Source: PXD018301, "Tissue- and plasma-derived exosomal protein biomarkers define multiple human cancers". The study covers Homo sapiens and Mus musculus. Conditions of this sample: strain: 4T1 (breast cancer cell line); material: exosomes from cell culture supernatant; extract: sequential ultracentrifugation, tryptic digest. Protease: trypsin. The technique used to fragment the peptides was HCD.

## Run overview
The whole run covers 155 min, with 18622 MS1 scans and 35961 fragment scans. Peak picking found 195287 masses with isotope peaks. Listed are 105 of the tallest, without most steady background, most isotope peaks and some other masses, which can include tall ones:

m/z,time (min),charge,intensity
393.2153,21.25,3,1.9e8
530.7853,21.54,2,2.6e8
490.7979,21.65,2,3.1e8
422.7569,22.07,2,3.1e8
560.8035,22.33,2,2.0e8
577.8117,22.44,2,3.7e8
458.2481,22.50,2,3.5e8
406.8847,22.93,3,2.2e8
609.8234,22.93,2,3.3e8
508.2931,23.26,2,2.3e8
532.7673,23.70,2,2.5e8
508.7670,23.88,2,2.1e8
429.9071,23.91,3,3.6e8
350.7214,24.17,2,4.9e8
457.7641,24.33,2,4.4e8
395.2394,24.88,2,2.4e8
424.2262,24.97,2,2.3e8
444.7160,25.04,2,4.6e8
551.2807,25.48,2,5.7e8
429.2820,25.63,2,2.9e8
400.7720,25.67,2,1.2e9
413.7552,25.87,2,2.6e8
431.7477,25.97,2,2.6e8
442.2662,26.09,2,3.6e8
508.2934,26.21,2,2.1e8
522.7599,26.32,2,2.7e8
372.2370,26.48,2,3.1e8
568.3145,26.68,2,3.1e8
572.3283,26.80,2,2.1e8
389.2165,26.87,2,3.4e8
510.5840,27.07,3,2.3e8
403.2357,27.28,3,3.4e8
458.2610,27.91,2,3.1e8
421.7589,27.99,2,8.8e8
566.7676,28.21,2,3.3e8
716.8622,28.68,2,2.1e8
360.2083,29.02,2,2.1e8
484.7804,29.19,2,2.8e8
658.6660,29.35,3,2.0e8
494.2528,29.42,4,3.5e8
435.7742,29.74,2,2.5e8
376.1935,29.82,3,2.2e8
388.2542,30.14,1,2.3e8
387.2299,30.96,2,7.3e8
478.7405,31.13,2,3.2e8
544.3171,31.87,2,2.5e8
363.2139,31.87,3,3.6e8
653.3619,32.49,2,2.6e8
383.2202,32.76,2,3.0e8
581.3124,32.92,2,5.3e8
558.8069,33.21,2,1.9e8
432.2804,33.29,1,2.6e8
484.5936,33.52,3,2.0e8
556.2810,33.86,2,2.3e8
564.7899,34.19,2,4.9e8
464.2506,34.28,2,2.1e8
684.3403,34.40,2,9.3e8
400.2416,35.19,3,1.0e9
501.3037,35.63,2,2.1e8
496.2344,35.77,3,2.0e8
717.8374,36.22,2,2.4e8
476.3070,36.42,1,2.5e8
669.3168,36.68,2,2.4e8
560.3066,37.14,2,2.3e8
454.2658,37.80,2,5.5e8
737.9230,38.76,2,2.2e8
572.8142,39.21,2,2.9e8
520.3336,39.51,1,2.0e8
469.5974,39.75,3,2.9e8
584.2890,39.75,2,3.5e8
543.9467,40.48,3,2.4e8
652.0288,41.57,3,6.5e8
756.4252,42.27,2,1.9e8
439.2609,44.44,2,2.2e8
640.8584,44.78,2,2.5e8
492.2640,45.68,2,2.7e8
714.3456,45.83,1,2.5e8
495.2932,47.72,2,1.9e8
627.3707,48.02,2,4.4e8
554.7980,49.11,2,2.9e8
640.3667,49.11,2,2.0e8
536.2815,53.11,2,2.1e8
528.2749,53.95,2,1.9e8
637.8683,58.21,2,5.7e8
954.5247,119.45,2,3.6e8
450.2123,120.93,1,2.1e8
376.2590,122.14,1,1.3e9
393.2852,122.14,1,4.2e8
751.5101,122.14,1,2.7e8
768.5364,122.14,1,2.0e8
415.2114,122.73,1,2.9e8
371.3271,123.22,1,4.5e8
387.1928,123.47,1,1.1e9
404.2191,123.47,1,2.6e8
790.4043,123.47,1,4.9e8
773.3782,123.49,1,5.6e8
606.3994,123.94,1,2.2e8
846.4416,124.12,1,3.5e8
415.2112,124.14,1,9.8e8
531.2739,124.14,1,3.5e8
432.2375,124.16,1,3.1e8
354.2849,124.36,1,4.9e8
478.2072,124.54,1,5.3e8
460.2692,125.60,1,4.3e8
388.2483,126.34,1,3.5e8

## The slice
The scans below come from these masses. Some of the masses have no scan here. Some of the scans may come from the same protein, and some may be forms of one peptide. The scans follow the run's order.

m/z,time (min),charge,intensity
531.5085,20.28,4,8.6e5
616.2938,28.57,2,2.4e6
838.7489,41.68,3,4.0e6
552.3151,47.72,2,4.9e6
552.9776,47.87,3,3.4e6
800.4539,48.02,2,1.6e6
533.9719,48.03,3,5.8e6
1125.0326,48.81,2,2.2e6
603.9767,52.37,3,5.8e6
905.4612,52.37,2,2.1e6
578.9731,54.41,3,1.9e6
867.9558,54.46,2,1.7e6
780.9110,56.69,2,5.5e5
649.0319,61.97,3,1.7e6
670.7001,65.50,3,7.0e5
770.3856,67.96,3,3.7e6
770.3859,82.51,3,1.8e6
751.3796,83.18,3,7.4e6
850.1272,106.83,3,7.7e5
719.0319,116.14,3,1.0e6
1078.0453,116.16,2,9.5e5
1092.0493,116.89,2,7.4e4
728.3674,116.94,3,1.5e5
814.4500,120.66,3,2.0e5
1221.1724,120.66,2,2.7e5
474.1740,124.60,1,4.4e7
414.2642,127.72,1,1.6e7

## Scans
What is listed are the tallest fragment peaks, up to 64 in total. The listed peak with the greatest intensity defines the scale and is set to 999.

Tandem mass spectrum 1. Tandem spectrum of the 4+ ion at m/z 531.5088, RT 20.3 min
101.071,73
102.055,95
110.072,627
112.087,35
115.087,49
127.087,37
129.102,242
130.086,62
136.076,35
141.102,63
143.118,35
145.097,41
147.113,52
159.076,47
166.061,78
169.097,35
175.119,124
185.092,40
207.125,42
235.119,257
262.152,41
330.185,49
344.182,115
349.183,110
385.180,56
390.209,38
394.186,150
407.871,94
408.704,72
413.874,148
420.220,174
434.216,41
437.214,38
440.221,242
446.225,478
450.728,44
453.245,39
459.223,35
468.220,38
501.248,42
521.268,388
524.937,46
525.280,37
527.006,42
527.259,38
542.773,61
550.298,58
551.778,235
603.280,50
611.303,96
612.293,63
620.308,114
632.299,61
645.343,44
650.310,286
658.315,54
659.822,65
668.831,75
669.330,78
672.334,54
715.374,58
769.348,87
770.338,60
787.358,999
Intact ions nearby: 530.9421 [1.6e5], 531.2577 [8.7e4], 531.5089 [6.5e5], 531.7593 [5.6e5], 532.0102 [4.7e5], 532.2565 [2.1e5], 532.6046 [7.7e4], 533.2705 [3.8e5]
Top hit: ERKEEDPHTTLHETASSR
How sure: firm, 99%
From: Phospholipid phosphatase 1 (Plpp1, Q61469)
Assigned peaks:
102.055 → a1+
110.072 → imm(H)
112.087 → imm(R-NH3)
159.076 → int(AS)
175.119 → y1+
207.125 → int(PH-CO)
235.119 → int(PH)
262.152 → y2+
349.183 → y3+
385.180 → b6-H2O++
394.186 → b6++
413.874 → y11+++
420.220 → y4+
437.214 → int(PHTT)
446.225 → b11+++
450.728 → y8++
453.245 → int(HTTL)
521.268 → y5+
525.280 → b4-H2O+
527.006 → parent-H2O++++
527.259 → parent-NH3++++
542.773 → y10-H2O++
550.298 → int(PHTTL)
551.778 → y10++
603.280 → b10-H2O++
611.303 → y11-H2O++
612.293 → b10++
620.308 → y11++
632.299 → y6-H2O+
650.310 → y6+
659.822 → b11-H2O++
668.831 → b11++
669.330 → b11++ iso1
672.334 → b5+
769.348 → b6-H2O+
770.338 → b6-NH3+
787.358 → b6+

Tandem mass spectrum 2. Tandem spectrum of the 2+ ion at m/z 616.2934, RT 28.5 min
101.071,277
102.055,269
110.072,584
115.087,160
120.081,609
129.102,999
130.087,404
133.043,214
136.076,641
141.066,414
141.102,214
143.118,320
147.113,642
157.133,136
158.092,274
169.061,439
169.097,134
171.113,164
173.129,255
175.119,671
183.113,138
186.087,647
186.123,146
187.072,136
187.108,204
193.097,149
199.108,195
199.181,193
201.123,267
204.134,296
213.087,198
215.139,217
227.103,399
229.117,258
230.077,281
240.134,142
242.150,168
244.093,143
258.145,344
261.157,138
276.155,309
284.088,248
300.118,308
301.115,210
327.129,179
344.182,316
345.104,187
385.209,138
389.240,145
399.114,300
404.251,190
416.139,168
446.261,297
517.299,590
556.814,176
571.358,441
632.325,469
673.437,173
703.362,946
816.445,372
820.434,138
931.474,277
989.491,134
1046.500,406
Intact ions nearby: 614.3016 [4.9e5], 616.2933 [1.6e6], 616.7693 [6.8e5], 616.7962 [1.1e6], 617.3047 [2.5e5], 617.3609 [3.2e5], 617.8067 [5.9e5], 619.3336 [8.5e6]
Top hit: ANDDLADAGLEK
How sure: firm, 99%
From: Ras-related GTP-binding protein C (Rragc, Q99K70) (or a close relative)
Assigned peaks:
102.055 → imm(E)
129.102 → y1-H2O+
130.087 → y1-NH3+
147.113 → y1+
158.092 → a2+
169.061 → b2-NH3+
186.087 → b2+
242.150 → int(AGL)
244.093 → int(DAG)
258.145 → y2-H2O+
276.155 → y2+
284.088 → b3-NH3+
301.115 → b3+
345.104 → int(NDD)
389.240 → y3+
399.114 → b4-NH3+
416.139 → b4+
446.261 → y4+
517.299 → y5+
632.325 → y6+
703.362 → y7+
816.445 → y8+
931.474 → y9+
1046.500 → y10+

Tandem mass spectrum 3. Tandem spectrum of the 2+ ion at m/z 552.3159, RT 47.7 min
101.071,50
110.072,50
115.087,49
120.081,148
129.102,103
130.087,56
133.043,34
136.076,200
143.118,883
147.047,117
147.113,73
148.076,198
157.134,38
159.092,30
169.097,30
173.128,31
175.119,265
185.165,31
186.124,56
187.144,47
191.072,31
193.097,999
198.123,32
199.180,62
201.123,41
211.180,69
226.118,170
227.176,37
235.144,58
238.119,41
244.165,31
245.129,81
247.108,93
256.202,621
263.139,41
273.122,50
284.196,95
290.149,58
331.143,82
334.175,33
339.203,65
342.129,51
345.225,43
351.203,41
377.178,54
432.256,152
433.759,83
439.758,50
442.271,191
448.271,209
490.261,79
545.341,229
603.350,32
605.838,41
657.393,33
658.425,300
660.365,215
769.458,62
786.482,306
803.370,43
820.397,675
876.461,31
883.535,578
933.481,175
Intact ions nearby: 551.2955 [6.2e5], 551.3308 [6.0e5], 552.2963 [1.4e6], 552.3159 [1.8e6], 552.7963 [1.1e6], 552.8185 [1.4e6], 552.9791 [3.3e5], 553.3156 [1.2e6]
Top hit: [Carbamidomethyl]-YPQLLSGIR
How sure: good, 90%
From: Adenosylhomocysteinase (Ahcy, P50247)
Assigned peaks:
101.071 → imm(Q)
136.076 → imm(Y)
175.119 → y1+
193.097 → a1+
290.149 → a2+
339.203 → int(PQL)
345.225 → y3+
432.256 → y4+
433.759 → y8-NH3++
442.271 → y8++
545.341 → y5+
658.425 → y6+
769.458 → y7-NH3+
786.482 → y7+
883.535 → y8+

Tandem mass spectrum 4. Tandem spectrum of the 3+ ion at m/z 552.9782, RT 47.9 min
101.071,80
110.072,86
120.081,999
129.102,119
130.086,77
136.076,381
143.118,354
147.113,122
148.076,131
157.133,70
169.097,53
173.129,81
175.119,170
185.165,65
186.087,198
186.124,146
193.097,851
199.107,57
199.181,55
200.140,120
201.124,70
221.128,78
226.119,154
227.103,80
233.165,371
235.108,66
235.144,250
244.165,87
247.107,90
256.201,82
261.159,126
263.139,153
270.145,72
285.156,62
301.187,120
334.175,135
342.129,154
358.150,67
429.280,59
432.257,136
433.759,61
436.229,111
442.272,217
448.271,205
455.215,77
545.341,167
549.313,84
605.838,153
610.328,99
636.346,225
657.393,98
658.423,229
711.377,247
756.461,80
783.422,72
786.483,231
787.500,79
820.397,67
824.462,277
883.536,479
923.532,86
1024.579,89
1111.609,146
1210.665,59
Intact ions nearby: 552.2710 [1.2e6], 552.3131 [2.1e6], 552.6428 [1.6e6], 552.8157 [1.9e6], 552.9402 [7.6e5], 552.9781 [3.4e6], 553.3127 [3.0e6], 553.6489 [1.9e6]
Top hit: VYALPEDLVEVK[Carbamidomethyl]PK
How sure: fair, 70%
From: Plastin-3 (Pls3, Q99K51), if the peptide is right
Assigned peaks:
129.102 → y1-H2O+
130.086 → y1-NH3+
136.076 → imm(Y)
147.113 → y1+
235.144 → a2+
244.165 → y2+
263.139 → b2+
334.175 → b3+
429.280 → y3+
605.838 → y10++
657.393 → y5+
756.461 → y6+
1210.665 → y10+

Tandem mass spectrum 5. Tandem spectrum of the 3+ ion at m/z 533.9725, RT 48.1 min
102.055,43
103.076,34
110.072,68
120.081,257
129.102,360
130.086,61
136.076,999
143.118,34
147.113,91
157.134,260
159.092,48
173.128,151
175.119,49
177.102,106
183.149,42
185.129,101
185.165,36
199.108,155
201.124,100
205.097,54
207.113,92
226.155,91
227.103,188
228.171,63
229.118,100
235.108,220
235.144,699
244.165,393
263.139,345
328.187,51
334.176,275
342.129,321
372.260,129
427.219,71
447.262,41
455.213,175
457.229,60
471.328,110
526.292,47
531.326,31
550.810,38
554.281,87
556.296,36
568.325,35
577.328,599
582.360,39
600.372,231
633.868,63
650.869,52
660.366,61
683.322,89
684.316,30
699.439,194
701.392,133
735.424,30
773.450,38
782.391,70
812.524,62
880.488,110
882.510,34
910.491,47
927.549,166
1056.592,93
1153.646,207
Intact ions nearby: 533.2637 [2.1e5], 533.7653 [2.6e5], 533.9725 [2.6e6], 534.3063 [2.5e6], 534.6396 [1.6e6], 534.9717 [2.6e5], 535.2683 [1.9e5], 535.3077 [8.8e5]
Top hit: VYALPEDLVEVKPK
How sure: firm, 99%
From: Plastin-3 (Pls3, Q99K51)
Assigned peaks:
102.055 → imm(E)
129.102 → y1-H2O+
130.086 → y1-NH3+
136.076 → imm(Y)
147.113 → y1+
157.134 → int(AL-CO)
185.129 → int(AL)
199.108 → int(PE-CO)
201.124 → int(DL-CO)
207.113 → int(YA-CO)
226.155 → y2-H2O+
227.103 → int(PE)
228.171 → int(VK)
229.118 → int(DL)
235.108 → int(YA)
235.144 → a2+
244.165 → y2+
263.139 → b2+
328.187 → int(DLV)
334.176 → b3+
342.129 → int(PED)
372.260 → y3+
447.262 → b4+
455.213 → int(LPED)
457.229 → int(EDLV)
471.328 → y4+
554.281 → int(PEDLV)
568.325 → y10-H2O++
577.328 → y10++
582.360 → y5-H2O+
600.372 → y5+
633.868 → y11++
683.322 → int(PEDLVE)
699.439 → y6+
812.524 → y7+
927.549 → y8+
1056.592 → y9+
1153.646 → y10+

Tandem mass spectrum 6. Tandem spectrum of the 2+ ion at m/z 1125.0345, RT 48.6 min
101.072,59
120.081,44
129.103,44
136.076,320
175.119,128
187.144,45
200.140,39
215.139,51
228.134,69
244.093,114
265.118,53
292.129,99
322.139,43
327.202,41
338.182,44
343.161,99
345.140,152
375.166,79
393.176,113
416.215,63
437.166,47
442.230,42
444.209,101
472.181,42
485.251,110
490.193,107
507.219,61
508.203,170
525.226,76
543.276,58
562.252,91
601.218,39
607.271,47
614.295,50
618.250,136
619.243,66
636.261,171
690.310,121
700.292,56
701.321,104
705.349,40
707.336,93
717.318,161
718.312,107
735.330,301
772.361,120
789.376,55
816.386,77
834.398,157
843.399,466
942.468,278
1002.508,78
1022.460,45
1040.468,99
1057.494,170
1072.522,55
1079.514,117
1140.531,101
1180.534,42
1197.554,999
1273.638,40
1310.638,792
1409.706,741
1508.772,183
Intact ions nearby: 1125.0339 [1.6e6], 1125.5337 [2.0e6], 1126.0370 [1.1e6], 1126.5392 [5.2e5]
Top hit: no peptide assigned

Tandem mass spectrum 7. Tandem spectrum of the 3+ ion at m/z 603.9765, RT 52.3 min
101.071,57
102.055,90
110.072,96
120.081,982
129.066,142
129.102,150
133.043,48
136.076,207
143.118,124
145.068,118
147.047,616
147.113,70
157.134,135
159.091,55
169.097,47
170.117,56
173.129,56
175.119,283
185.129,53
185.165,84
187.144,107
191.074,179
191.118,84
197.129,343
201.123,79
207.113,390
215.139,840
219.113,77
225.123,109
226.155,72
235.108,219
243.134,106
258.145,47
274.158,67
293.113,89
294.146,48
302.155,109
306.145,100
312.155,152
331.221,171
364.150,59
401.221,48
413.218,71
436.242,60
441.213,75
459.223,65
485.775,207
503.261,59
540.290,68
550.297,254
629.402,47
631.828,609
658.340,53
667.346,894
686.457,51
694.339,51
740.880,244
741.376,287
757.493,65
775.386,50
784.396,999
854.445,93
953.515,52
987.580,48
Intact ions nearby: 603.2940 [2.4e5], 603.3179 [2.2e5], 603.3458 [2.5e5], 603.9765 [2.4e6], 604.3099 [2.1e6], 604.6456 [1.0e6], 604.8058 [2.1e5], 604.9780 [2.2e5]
Top hit: EISFAYEVLS[Formyl]NPEKR
How sure: good, 85%
From: DnaJ homolog subfamily A member 2 (Dnaja2, Q9QYJ0)
Assigned peaks:
102.055 → a1+
120.081 → imm(F)
136.076 → imm(Y)
173.129 → int(IS-CO)
175.119 → y1+
191.118 → int(FA-CO)
201.123 → int(IS)
207.113 → int(SF-CO)
215.139 → a2+
219.113 → int(FA)
225.123 → b2-H2O+
235.108 → int(SF)
243.134 → b2+
258.145 → int(EK)
293.113 → int(YE)
306.145 → int(SFA)
312.155 → b3-H2O+
364.150 → int(AYE)
436.242 → y7++
459.223 → b4-H2O+
485.775 → y8++
550.297 → y9++
631.828 → y10++
658.340 → y11-H2O++
667.346 → y11++
740.880 → y12++
741.376 → y12++ iso1
775.386 → y13-H2O++
784.396 → y13++
854.445 → y7-NH3+
953.515 → y8-NH3+

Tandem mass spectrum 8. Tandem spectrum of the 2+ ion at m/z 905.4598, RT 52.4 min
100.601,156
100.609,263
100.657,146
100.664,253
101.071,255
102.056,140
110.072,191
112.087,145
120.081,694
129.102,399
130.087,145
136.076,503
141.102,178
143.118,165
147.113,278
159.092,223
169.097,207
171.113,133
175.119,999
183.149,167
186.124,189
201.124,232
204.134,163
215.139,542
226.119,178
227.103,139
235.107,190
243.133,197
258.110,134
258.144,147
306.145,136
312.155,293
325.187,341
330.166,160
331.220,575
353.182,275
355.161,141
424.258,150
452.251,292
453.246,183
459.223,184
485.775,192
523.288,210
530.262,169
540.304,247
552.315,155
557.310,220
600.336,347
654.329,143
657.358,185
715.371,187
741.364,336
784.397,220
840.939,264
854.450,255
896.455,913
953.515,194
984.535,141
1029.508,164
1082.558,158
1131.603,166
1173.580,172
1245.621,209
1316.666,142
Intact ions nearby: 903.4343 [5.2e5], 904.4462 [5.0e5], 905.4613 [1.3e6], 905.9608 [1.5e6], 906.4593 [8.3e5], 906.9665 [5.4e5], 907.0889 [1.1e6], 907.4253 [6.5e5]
Top hit: no peptide assigned

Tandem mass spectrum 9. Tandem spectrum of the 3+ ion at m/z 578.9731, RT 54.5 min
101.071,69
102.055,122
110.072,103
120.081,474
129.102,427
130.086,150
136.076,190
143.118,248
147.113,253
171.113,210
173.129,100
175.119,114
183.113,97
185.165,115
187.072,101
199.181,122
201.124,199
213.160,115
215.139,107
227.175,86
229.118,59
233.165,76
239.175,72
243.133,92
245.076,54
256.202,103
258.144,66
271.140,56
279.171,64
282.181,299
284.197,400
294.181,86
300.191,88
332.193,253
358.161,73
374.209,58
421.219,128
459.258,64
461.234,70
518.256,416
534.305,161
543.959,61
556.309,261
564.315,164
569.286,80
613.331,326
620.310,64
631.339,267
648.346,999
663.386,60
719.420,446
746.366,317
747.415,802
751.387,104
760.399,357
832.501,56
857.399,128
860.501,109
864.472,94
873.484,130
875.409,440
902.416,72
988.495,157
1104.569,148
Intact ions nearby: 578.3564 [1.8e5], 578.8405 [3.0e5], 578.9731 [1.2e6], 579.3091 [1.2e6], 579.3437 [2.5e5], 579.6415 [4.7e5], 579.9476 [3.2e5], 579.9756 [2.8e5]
Top hit: RYTLNVLEDLGEGQK
How sure: firm, 99%
From: Plastin-3 (Pls3, Q99K51)
Assigned peaks:
101.071 → imm(Q)
102.055 → imm(E)
129.102 → y1-H2O+
130.086 → y1-NH3+
136.076 → imm(Y)
147.113 → y1+
185.165 → int(VL-CO)
187.072 → int(GE)
201.124 → int(DL-CO)
213.160 → int(VL)
215.139 → int(TL)
229.118 → int(DL)
243.133 → int(LE)
245.076 → int(ED)
258.144 → y2-NH3+
332.193 → y3+
358.161 → int(LED)
374.209 → b6++
421.219 → b3+
461.234 → y4+
518.256 → y5+
534.305 → b4+
613.331 → y6-H2O+
631.339 → y6+
648.346 → b5+
719.420 → a6+
746.366 → y7+
747.415 → b6+
832.501 → a7+
857.399 → y8-H2O+
860.501 → b7+
875.409 → y8+
988.495 → y9+
1104.569 → b9+
Apparently also in the isolation window: GILLFGPPGTGK, charge 2, m/z 578.84; its peaks: b2+ 171.113, b3+ 284.197, y5+ 459.258, y6+ 556.309, y8+ 760.399, y9+ 873.484

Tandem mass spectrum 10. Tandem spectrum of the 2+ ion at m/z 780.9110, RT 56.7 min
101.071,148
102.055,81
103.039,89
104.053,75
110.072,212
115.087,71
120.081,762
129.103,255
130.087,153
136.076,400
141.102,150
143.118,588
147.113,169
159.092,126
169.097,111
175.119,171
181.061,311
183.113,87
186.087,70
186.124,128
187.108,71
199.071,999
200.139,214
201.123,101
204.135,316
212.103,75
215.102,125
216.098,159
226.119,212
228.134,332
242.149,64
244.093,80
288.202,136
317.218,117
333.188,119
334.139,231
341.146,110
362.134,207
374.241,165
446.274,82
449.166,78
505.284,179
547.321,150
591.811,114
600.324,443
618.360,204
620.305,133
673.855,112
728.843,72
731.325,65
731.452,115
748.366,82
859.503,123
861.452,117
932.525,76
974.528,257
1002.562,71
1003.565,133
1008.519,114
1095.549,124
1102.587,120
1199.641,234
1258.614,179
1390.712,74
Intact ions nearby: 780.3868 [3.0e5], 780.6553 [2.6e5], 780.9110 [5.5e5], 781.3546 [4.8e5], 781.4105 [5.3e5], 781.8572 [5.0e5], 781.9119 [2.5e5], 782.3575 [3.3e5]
Top hit: VDFPQDQLATLTGR
How sure: good, 90%
Assigned peaks:
101.071 → imm(Q)
120.081 → imm(F)
175.119 → y1+
187.108 → a2+
215.102 → b2+
333.188 → y3+
341.146 → int(PQD)
446.274 → y4+
547.321 → y5+
591.811 → y11-NH3++
600.324 → y11++
618.360 → y6+
673.855 → y12++
859.503 → y8+
974.528 → y9+
1102.587 → y10+
1199.641 → y11+

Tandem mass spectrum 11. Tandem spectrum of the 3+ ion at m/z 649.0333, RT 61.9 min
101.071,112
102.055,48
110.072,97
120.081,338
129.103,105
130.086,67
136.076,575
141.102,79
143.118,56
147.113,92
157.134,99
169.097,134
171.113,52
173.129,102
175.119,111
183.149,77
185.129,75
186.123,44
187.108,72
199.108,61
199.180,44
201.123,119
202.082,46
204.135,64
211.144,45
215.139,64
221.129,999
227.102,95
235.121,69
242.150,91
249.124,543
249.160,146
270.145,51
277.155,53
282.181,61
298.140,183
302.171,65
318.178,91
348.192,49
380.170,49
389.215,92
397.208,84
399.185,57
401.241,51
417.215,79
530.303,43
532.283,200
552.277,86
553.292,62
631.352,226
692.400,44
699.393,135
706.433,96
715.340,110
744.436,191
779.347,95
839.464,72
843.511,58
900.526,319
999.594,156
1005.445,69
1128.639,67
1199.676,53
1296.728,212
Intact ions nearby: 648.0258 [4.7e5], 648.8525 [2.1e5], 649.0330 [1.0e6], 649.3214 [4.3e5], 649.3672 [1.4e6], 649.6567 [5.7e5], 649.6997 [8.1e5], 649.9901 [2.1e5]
Top hit: TFVSITPAEVGVLVGK[Carbamidomethyl]DR
How sure: tentative, 45%
Next best: TFVSITPAEVGVLVGKD[Carbamidomethyl]R (speculative, 25%)
From: Profilin-1 (Pfn1, P62962), if the peptide is right
Assigned peaks under the best match:
102.055 → imm(E)
120.081 → imm(F)
141.102 → int(PA-CO)
169.097 → int(PA)
171.113 → int(TP-CO)
173.129 → int(SI-CO)
175.119 → y1+
187.108 → int(VS)
199.108 → int(TP)
201.123 → int(SI)
215.139 → int(IT)
221.129 → a2+
249.124 → b2+
270.145 → int(TPA)
298.140 → int(PAE)
302.171 → int(SIT)
348.192 → b3+
397.208 → int(PAEV)
399.185 → int(TPAE)
401.241 → int(VSIT)
417.215 → b4-H2O+
530.303 → b5-H2O+
532.283 → y4+
631.352 → y5+
699.393 → y13++
744.436 → y6+
843.511 → y7+
900.526 → y8+
999.594 → y9+
1128.639 → y10+
1199.676 → y11+
1296.728 → y12+

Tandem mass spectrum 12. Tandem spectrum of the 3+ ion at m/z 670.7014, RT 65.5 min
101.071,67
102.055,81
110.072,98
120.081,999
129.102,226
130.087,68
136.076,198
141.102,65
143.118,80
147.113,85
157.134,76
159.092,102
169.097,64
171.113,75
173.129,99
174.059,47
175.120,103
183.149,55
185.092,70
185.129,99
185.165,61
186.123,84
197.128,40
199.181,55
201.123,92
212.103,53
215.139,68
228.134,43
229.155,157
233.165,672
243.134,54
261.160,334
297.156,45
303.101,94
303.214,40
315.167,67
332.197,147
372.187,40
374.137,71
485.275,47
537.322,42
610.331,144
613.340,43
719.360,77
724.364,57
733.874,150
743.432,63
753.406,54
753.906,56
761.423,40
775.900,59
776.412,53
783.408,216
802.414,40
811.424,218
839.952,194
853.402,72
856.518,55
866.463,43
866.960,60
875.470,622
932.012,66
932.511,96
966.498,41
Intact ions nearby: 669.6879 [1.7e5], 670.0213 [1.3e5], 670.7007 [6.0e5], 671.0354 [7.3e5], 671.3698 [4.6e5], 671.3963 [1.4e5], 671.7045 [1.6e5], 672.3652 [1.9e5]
Top hit: FLALVC[Carbamidomethyl]ILREESFERK
How sure: good, 90%
From: Ras-related GTP-binding protein C (Rragc, Q99K70)
Assigned peaks:
102.055 → imm(E)
120.081 → imm(F)
129.102 → y1-H2O+
130.087 → y1-NH3+
147.113 → y1+
157.134 → int(LA-CO)
185.129 → int(LA)
233.165 → a2+
261.160 → b2+
303.214 → y2+
332.197 → b3+
733.874 → y11++
783.408 → y12++
839.952 → y13++
866.463 → y14-H2O++
866.960 → y14-NH3++
875.470 → y14++
932.012 → y15++
932.511 → y15++ iso1

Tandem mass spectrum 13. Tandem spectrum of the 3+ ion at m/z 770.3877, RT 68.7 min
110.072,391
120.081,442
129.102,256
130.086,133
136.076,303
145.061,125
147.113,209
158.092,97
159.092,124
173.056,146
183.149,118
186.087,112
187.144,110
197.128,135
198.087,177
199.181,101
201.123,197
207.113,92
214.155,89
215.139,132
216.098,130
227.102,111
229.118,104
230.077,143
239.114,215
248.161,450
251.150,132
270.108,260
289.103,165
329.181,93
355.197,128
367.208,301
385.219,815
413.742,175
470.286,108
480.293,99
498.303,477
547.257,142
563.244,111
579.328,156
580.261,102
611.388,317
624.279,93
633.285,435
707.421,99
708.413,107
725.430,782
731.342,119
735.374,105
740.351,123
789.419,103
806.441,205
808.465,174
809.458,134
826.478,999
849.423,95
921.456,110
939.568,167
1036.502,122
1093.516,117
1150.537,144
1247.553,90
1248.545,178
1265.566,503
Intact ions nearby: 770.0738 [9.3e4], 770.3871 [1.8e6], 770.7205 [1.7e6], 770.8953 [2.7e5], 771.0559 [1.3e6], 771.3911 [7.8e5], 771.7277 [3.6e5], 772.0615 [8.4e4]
Top hit: [Carbamidomethyl]-DGPLNMILDDGGDLTNLIHTK
How sure: tentative, 45%
Next best: DGPLNM[Carbamidomethyl]ILDDGGDLTNLIHTK (speculative, 5%); DGPLNMILDDGGD[Carbamidomethyl]LTNLIHTK (speculative, 5%)
From: Adenosylhomocysteinase (Ahcy, P50247), if the peptide is right
Assigned peaks under the best match:
110.072 → imm(H)
129.102 → y1-H2O+
130.086 → y1-NH3+
145.061 → a1+
147.113 → y1+
173.056 → b1+
187.144 → int(LT-CO)
197.128 → int(LT-H2O)
198.087 → int(TN-H2O)
201.123 → int(LD-CO)
215.139 → int(LT)
216.098 → int(TN)
229.118 → int(LD)
230.077 → b2+
239.114 → int(HT)
248.161 → y2+
251.150 → int(IH)
329.181 → int(LTN)
367.208 → y3-H2O+
385.219 → y3+
413.742 → y7++
470.286 → y8++
480.293 → y4-H2O+
498.303 → y4+
611.388 → y5+
707.421 → y6-H2O+
725.430 → y6+
808.465 → y7-H2O+
809.458 → y7-NH3+
826.478 → y7+
939.568 → y8+

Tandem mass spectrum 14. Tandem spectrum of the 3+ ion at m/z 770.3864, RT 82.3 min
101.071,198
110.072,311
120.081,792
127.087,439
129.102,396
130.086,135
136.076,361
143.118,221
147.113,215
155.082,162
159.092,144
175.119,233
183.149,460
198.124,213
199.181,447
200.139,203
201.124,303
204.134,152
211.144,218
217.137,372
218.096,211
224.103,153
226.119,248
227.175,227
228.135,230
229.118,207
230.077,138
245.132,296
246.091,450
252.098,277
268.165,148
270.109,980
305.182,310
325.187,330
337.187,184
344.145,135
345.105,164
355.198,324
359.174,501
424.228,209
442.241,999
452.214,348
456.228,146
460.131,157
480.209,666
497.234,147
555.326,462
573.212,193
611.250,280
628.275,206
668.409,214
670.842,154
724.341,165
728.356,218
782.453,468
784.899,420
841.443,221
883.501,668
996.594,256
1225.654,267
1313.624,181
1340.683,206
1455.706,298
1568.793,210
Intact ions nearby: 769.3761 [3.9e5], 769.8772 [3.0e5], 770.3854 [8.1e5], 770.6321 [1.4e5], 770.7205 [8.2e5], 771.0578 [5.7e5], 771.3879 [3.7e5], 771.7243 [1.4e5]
Top hit: DGPLNMILDDGGDLTNLIH[Carbamidomethyl]TK
How sure: tentative, 55%
From: Adenosylhomocysteinase (Ahcy, P50247), if the peptide is right
Assigned peaks:
110.072 → imm(H)
127.087 → int(GP-CO)
129.102 → y1-H2O+
130.086 → y1-NH3+
147.113 → y1+
155.082 → int(GP)
183.149 → int(PL-CO)
199.181 → int(IL-CO)
200.139 → int(LN-CO)
201.124 → int(LD-CO)
211.144 → int(PL)
217.137 → int(MI-CO)
218.096 → int(NM-CO)
227.175 → int(IL)
228.135 → int(LN)
229.118 → int(LD)
230.077 → int(DGG)
245.132 → int(MI)
246.091 → int(NM)
252.098 → b3-H2O+
268.165 → int(GPL)
270.109 → b3+
325.187 → int(PLN)
344.145 → int(LDD)
345.105 → int(DDGG)
359.174 → int(LNM)
424.228 → y3-H2O+
442.241 → y3+
456.228 → int(PLNM)
480.209 → b5-NH3+
497.234 → b5+
555.326 → y4+
611.250 → b6-NH3+
628.275 → b6+
668.409 → y5+
670.842 → y12++
724.341 → b7-NH3+
728.356 → y13++
782.453 → y6+
784.899 → y14++
841.443 → y15++
883.501 → y7+
1225.654 → y11+
1340.683 → y12+
1455.706 → y13+
1568.793 → y14+

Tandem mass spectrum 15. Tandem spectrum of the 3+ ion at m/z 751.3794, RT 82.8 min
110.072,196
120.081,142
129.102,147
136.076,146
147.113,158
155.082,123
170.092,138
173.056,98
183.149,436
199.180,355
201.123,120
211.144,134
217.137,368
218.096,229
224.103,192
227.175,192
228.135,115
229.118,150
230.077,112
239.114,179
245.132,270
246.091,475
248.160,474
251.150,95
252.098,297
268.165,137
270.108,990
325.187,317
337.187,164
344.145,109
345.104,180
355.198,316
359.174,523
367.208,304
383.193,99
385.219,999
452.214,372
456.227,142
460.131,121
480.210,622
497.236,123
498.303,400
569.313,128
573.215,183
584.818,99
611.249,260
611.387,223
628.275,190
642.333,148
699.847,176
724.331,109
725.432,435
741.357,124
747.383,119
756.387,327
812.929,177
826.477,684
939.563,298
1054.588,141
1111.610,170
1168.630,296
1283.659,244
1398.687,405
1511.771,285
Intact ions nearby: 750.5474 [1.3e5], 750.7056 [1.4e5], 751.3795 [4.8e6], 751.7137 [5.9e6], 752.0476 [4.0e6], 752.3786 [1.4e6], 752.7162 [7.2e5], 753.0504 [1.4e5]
Top hit: DGPLNMILDDGGDLTNLIHTK
How sure: firm, 99%
From: Adenosylhomocysteinase (Ahcy, P50247)
Assigned peaks:
110.072 → imm(H)
129.102 → y1-H2O+
147.113 → y1+
155.082 → int(GP)
173.056 → b2+
183.149 → int(PL-CO)
199.180 → int(IL-CO)
201.123 → int(LD-CO)
211.144 → int(PL)
217.137 → int(MI-CO)
218.096 → int(NM-CO)
227.175 → int(IL)
228.135 → int(LN)
229.118 → int(LD)
230.077 → int(DGG)
239.114 → int(HT)
245.132 → int(MI)
246.091 → int(NM)
248.160 → y2+
251.150 → int(IH)
252.098 → b3-H2O+
268.165 → int(GPL)
270.108 → b3+
325.187 → int(PLN)
344.145 → int(LDD)
345.104 → int(DDGG)
355.198 → a4+
359.174 → int(LNM)
367.208 → y3-H2O+
383.193 → b4+
385.219 → y3+
456.227 → int(PLNM)
480.210 → b5-NH3+
497.236 → b5+
498.303 → y4+
569.313 → int(PLNMI)
584.818 → y11++
611.249 → b6-NH3+
611.387 → y5+
628.275 → b6+
642.333 → y12++
699.847 → y13++
724.331 → b7-NH3+
725.432 → y6+
741.357 → b7+
747.383 → y14-H2O++
756.387 → y14++
812.929 → y15++
826.477 → y7+
939.563 → y8+
1054.588 → y9+
1111.610 → y10+
1168.630 → y11+
1283.659 → y12+
1398.687 → y13+
1511.771 → y14+

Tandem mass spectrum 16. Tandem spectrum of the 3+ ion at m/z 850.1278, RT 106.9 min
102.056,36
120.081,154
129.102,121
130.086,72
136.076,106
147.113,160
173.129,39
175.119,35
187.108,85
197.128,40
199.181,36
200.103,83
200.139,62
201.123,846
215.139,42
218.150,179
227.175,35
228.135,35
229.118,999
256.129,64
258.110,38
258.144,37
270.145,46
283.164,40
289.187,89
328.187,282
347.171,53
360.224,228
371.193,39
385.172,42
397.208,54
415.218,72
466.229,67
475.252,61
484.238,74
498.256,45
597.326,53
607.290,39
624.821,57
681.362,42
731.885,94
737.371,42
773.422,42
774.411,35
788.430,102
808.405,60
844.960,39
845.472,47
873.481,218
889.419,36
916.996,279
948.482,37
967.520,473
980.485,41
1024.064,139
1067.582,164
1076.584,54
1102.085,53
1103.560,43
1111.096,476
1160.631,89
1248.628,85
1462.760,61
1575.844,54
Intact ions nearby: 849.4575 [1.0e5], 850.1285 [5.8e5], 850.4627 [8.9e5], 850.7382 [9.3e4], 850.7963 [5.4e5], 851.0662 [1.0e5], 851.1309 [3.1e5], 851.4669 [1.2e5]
Top hit: DLVSSLTSGLLTIGDRFGGALDAAAK
How sure: firm, 99%
From: ATP-citrate synthase (Acly, Q91V92)
Assigned peaks:
120.081 → imm(F)
129.102 → y1-H2O+
130.086 → y1-NH3+
147.113 → y1+
187.108 → int(VS)
197.128 → int(LT-H2O)
199.181 → int(LL-CO)
200.139 → y2-H2O+
201.123 → a2+
215.139 → int(LT)
218.150 → y2+
227.175 → int(LL)
229.118 → b2+
258.110 → int(DAA)
258.144 → int(SGL)
289.187 → y3+
328.187 → b3+
360.224 → y4+
371.193 → int(ALDA)
397.208 → b4-H2O+
415.218 → b4+
475.252 → y5+
484.238 → b5-H2O+
597.326 → b6-H2O+
624.821 → y13++
681.362 → y14++
731.885 → y15++
773.422 → y9+
788.430 → y16++
873.481 → y18++
916.996 → b18++
967.520 → y20++
1024.064 → y21++
1067.582 → y22++
1076.584 → y11+
1102.085 → y23-H2O++
1111.096 → y23++
1160.631 → y24++
1248.628 → y13+
1462.760 → y15+
1575.844 → y16+
Apparently also in the isolation window: LC[Carbamidomethyl]YVALDFEQEMATAASSSSLEK, charge 3, m/z 850.73; its peaks: b5+ 607.290, y7+ 737.371, y8+ 808.405, y10+ 980.485

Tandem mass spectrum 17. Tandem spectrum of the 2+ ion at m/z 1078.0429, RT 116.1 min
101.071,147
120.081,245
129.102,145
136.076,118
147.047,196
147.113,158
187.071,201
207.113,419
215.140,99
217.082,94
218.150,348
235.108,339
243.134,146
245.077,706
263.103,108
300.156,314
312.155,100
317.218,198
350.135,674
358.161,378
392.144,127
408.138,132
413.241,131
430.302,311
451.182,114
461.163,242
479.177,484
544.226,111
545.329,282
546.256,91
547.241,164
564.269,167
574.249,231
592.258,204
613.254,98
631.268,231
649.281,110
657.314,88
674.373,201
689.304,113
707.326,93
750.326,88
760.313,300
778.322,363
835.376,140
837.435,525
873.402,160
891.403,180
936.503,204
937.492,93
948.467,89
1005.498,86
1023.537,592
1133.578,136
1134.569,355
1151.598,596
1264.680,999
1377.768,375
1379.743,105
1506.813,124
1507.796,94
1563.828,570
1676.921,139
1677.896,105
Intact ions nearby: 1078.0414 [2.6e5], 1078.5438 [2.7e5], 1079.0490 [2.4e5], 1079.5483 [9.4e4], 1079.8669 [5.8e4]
Top hit: SFDELGEIIQSVYEDLVAK
How sure: firm, 99%
From: ATP-citrate synthase (Acly, Q91V92)
Assigned peaks:
101.071 → imm(Q)
120.081 → imm(F)
129.102 → y1-H2O+
136.076 → imm(Y)
147.113 → y1+
187.071 → int(GE)
207.113 → a2+
215.140 → int(EL-CO)
217.082 → int(DE-CO)
218.150 → y2+
235.108 → b2+
243.134 → int(EL)
245.077 → int(DE)
263.103 → int(FD)
300.156 → int(ELG)
317.218 → y3+
350.135 → b3+
358.161 → int(DEL)
392.144 → int(FDE)
408.138 → int(YED)
413.241 → int(LGEI)
430.302 → y4+
451.182 → a4+
461.163 → b4-H2O+
479.177 → b4+
545.329 → y5+
564.269 → a5+
574.249 → b5-H2O+
592.258 → b5+
631.268 → b6-H2O+
649.281 → b6+
674.373 → y6+
750.326 → a7+
760.313 → b7-H2O+
778.322 → b7+
837.435 → y7+
873.402 → b8-H2O+
891.403 → b8+
936.503 → y8+
1023.537 → y9+
1133.578 → y10-H2O+
1134.569 → y10-NH3+
1151.598 → y10+
1264.680 → y11+
1377.768 → y12+
1506.813 → y13+
1563.828 → y14+
1676.921 → y15+

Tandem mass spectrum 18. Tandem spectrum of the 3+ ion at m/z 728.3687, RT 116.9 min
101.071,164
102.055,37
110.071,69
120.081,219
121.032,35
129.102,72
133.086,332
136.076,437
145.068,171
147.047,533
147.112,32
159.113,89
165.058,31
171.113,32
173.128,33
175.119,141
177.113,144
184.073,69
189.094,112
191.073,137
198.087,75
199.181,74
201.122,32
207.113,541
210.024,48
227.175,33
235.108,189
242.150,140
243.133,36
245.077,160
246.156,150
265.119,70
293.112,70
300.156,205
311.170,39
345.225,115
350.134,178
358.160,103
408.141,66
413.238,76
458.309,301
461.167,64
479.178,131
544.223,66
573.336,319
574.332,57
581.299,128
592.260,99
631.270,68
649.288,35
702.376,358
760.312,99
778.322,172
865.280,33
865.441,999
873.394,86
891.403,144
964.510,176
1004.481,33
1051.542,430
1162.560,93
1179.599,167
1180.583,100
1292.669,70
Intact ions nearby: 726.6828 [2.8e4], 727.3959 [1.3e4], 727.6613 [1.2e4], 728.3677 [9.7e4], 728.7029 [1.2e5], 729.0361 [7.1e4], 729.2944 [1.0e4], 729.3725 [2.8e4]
Top hit: no peptide assigned

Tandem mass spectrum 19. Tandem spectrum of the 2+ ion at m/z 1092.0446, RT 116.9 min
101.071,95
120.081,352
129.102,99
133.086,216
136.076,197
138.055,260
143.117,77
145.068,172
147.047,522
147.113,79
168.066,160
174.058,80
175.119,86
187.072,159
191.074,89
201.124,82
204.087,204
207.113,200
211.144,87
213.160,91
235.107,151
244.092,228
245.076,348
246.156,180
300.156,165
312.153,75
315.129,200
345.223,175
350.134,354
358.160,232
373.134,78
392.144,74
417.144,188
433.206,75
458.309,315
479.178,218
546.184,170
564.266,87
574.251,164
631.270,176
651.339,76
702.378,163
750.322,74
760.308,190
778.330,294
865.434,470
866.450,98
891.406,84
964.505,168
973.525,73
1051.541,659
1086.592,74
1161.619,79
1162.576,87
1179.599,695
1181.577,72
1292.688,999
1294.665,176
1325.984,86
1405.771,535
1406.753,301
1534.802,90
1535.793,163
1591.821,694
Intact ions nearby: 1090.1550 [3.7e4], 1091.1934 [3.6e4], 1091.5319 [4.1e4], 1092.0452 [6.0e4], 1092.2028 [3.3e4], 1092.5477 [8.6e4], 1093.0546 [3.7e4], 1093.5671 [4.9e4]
Top hit: no confident match

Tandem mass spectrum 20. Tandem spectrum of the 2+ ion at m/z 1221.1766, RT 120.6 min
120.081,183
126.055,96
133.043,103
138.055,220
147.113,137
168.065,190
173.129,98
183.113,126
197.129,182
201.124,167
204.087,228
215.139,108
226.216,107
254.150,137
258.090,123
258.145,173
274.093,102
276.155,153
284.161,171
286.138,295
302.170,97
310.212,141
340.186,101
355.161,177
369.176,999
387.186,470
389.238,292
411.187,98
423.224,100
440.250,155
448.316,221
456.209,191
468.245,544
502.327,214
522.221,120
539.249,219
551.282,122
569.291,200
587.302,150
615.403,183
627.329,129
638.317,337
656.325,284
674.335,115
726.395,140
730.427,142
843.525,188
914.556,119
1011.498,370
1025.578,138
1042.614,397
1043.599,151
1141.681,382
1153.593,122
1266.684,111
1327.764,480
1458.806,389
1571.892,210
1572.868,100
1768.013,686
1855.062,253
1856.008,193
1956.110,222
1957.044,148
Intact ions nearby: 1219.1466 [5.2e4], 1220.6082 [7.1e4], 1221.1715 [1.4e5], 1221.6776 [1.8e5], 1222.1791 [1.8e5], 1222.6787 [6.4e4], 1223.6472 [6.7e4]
Top hit: DGLTVTSPVLMWVQALDIILEK
How sure: firm, 99%
From: Xylulose kinase (XYLB, O75191, Homo sapiens)
Assigned peaks:
147.113 → y1+
173.129 → int(TV-CO)
183.113 → int(TV-H2O)
197.129 → int(PV)
201.124 → int(TV)
215.139 → int(LT)
258.145 → a3+
276.155 → y2+
284.161 → int(SPV)
286.138 → b3+
302.170 → int(TVT)
310.212 → int(PVL)
369.176 → b4-H2O+
387.186 → b4+
389.238 → y3+
468.245 → b5-H2O+
502.327 → y4+
569.291 → b6-H2O+
587.302 → b6+
615.403 → y5+
627.329 → int(PVLMW)
656.325 → b7-H2O+
674.335 → b7+
730.427 → y6+
843.525 → y7+
914.556 → y8+
1025.578 → y9-NH3+
1042.614 → y9+
1141.681 → y10+
1327.764 → y11+
1458.806 → y12+
1571.892 → y13+
1768.013 → y15+
1855.062 → y16+
1956.110 → y17+

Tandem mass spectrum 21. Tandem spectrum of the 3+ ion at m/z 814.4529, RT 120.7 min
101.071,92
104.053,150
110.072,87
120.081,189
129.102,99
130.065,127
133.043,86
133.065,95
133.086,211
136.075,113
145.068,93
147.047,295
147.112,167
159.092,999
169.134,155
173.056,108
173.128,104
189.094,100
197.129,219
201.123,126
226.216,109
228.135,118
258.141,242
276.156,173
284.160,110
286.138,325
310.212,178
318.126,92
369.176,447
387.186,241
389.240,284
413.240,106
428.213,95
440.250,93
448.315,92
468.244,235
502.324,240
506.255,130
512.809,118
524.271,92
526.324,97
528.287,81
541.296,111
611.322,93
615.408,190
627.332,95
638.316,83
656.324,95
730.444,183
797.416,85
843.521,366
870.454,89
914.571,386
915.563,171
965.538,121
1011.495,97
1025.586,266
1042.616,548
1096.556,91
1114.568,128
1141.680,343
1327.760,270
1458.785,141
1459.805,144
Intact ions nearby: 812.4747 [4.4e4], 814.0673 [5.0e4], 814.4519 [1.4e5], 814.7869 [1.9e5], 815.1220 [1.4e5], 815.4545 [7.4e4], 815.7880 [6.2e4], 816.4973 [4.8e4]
Same neutral mass as scan 20, at another charge and at about the same time. Shared peaks include that scan's y4+, y5+, y6+, y7+, y9+, y10+, y11+ and y12+.
Top hit: DGLTVTSPVLMWVQALDIILEK
How sure: firm, 99%
From: Xylulose kinase (XYLB, O75191, Homo sapiens)
Assigned peaks:
101.071 → imm(Q)
104.053 → imm(M)
129.102 → y1-H2O+
147.112 → y1+
159.092 → imm(W)
169.134 → int(PV-CO)
173.056 → b2+
173.128 → int(TV-CO)
197.129 → int(PV)
201.123 → int(TV)
228.135 → int(VQ)
258.141 → a3+
276.156 → y2+
284.160 → int(SPV)
286.138 → b3+
310.212 → int(PVL)
318.126 → int(MW)
369.176 → b4-H2O+
387.186 → b4+
389.240 → y3+
413.240 → int(ALDI)
428.213 → int(QALD)
468.244 → b5-H2O+
502.324 → y4+
512.809 → y9-H2O++
615.408 → y5+
627.332 → int(PVLMW)
656.324 → b7-H2O+
730.444 → y6+
843.521 → y7+
870.454 → b9+
965.538 → b10-H2O+
1025.586 → y9-NH3+
1042.616 → y9+
1096.556 → b11-H2O+
1114.568 → b11+
1141.680 → y10+
1327.760 → y11+
1458.785 → y12+

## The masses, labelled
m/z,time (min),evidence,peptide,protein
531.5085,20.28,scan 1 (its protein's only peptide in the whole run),ERKEEDPHTTLHETASSR,Plpp1 (rests on one peptide)
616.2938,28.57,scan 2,ANDDLADAGLEK,Rragc (or a close relative)
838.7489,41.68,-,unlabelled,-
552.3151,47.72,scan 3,[Carbamidomethyl]-YPQLLSGIR,Ahcy
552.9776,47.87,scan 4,VYALPEDLVEVK[Carbamidomethyl]PK (uncertain),"Pls3, if the peptide is right"
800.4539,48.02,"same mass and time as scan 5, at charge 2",VYALPEDLVEVKPK,Pls3
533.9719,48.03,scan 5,VYALPEDLVEVKPK,Pls3
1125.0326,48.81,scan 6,unlabelled,-
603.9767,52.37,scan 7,EISFAYEVLS[Formyl]NPEKR,Dnaja2
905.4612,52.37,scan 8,unlabelled,-
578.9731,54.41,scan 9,RYTLNVLEDLGEGQK,Pls3
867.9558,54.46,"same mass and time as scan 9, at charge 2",RYTLNVLEDLGEGQK,Pls3
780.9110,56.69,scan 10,VDFPQDQLATLTGR,-
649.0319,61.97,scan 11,TFVSITPAEVGVLVGK[Carbamidomethyl]DR (only a guess),"Pfn1, if the peptide is right"
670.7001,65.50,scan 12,FLALVC[Carbamidomethyl]ILREESFERK,Rragc
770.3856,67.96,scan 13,[Carbamidomethyl]-DGPLNMILDDGGDLTNLIHTK (only a guess),"Ahcy, if the peptide is right"
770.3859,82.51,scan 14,DGPLNMILDDGGDLTNLIH[Carbamidomethyl]TK (uncertain),"Ahcy, if the peptide is right"
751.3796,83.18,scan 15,DGPLNMILDDGGDLTNLIHTK,Ahcy
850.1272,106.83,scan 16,DLVSSLTSGLLTIGDRFGGALDAAAK,Acly
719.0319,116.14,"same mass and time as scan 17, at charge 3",SFDELGEIIQSVYEDLVAK,Acly
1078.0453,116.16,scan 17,SFDELGEIIQSVYEDLVAK,Acly
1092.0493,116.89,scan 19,unlabelled,-
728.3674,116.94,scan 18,unlabelled,-
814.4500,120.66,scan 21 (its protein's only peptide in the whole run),DGLTVTSPVLMWVQALDIILEK,XYLB (rests on one peptide)
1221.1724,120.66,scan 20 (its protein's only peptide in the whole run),DGLTVTSPVLMWVQALDIILEK,XYLB (rests on one peptide)
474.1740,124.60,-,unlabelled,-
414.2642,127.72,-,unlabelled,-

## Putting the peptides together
- Scans 2 and 12: 2 peptides of Ras-related GTP-binding protein C (Rragc, Q99K70). These scans cover residues 198-209 and 333-348 of its 398 residues. 1 of the peptides could also come from a close relative.
- Scans 3 and 15: 2 peptides of Adenosylhomocysteinase (Ahcy, P50247). These scans cover residues 122-151 of its 432 residues. Scans 13 and 14 may belong here too.
- Scans 5 and 9: 2 peptides of Plastin-3 (Pls3, Q99K51). These scans cover residues 504-518 and 600-613 of its 630 residues. Scan 4 may belong here too.
- Scans 16 and 17: 2 peptides of ATP-citrate synthase (Acly, Q91V92). These scans cover residues 779-797 and 909-934 of its 1091 residues.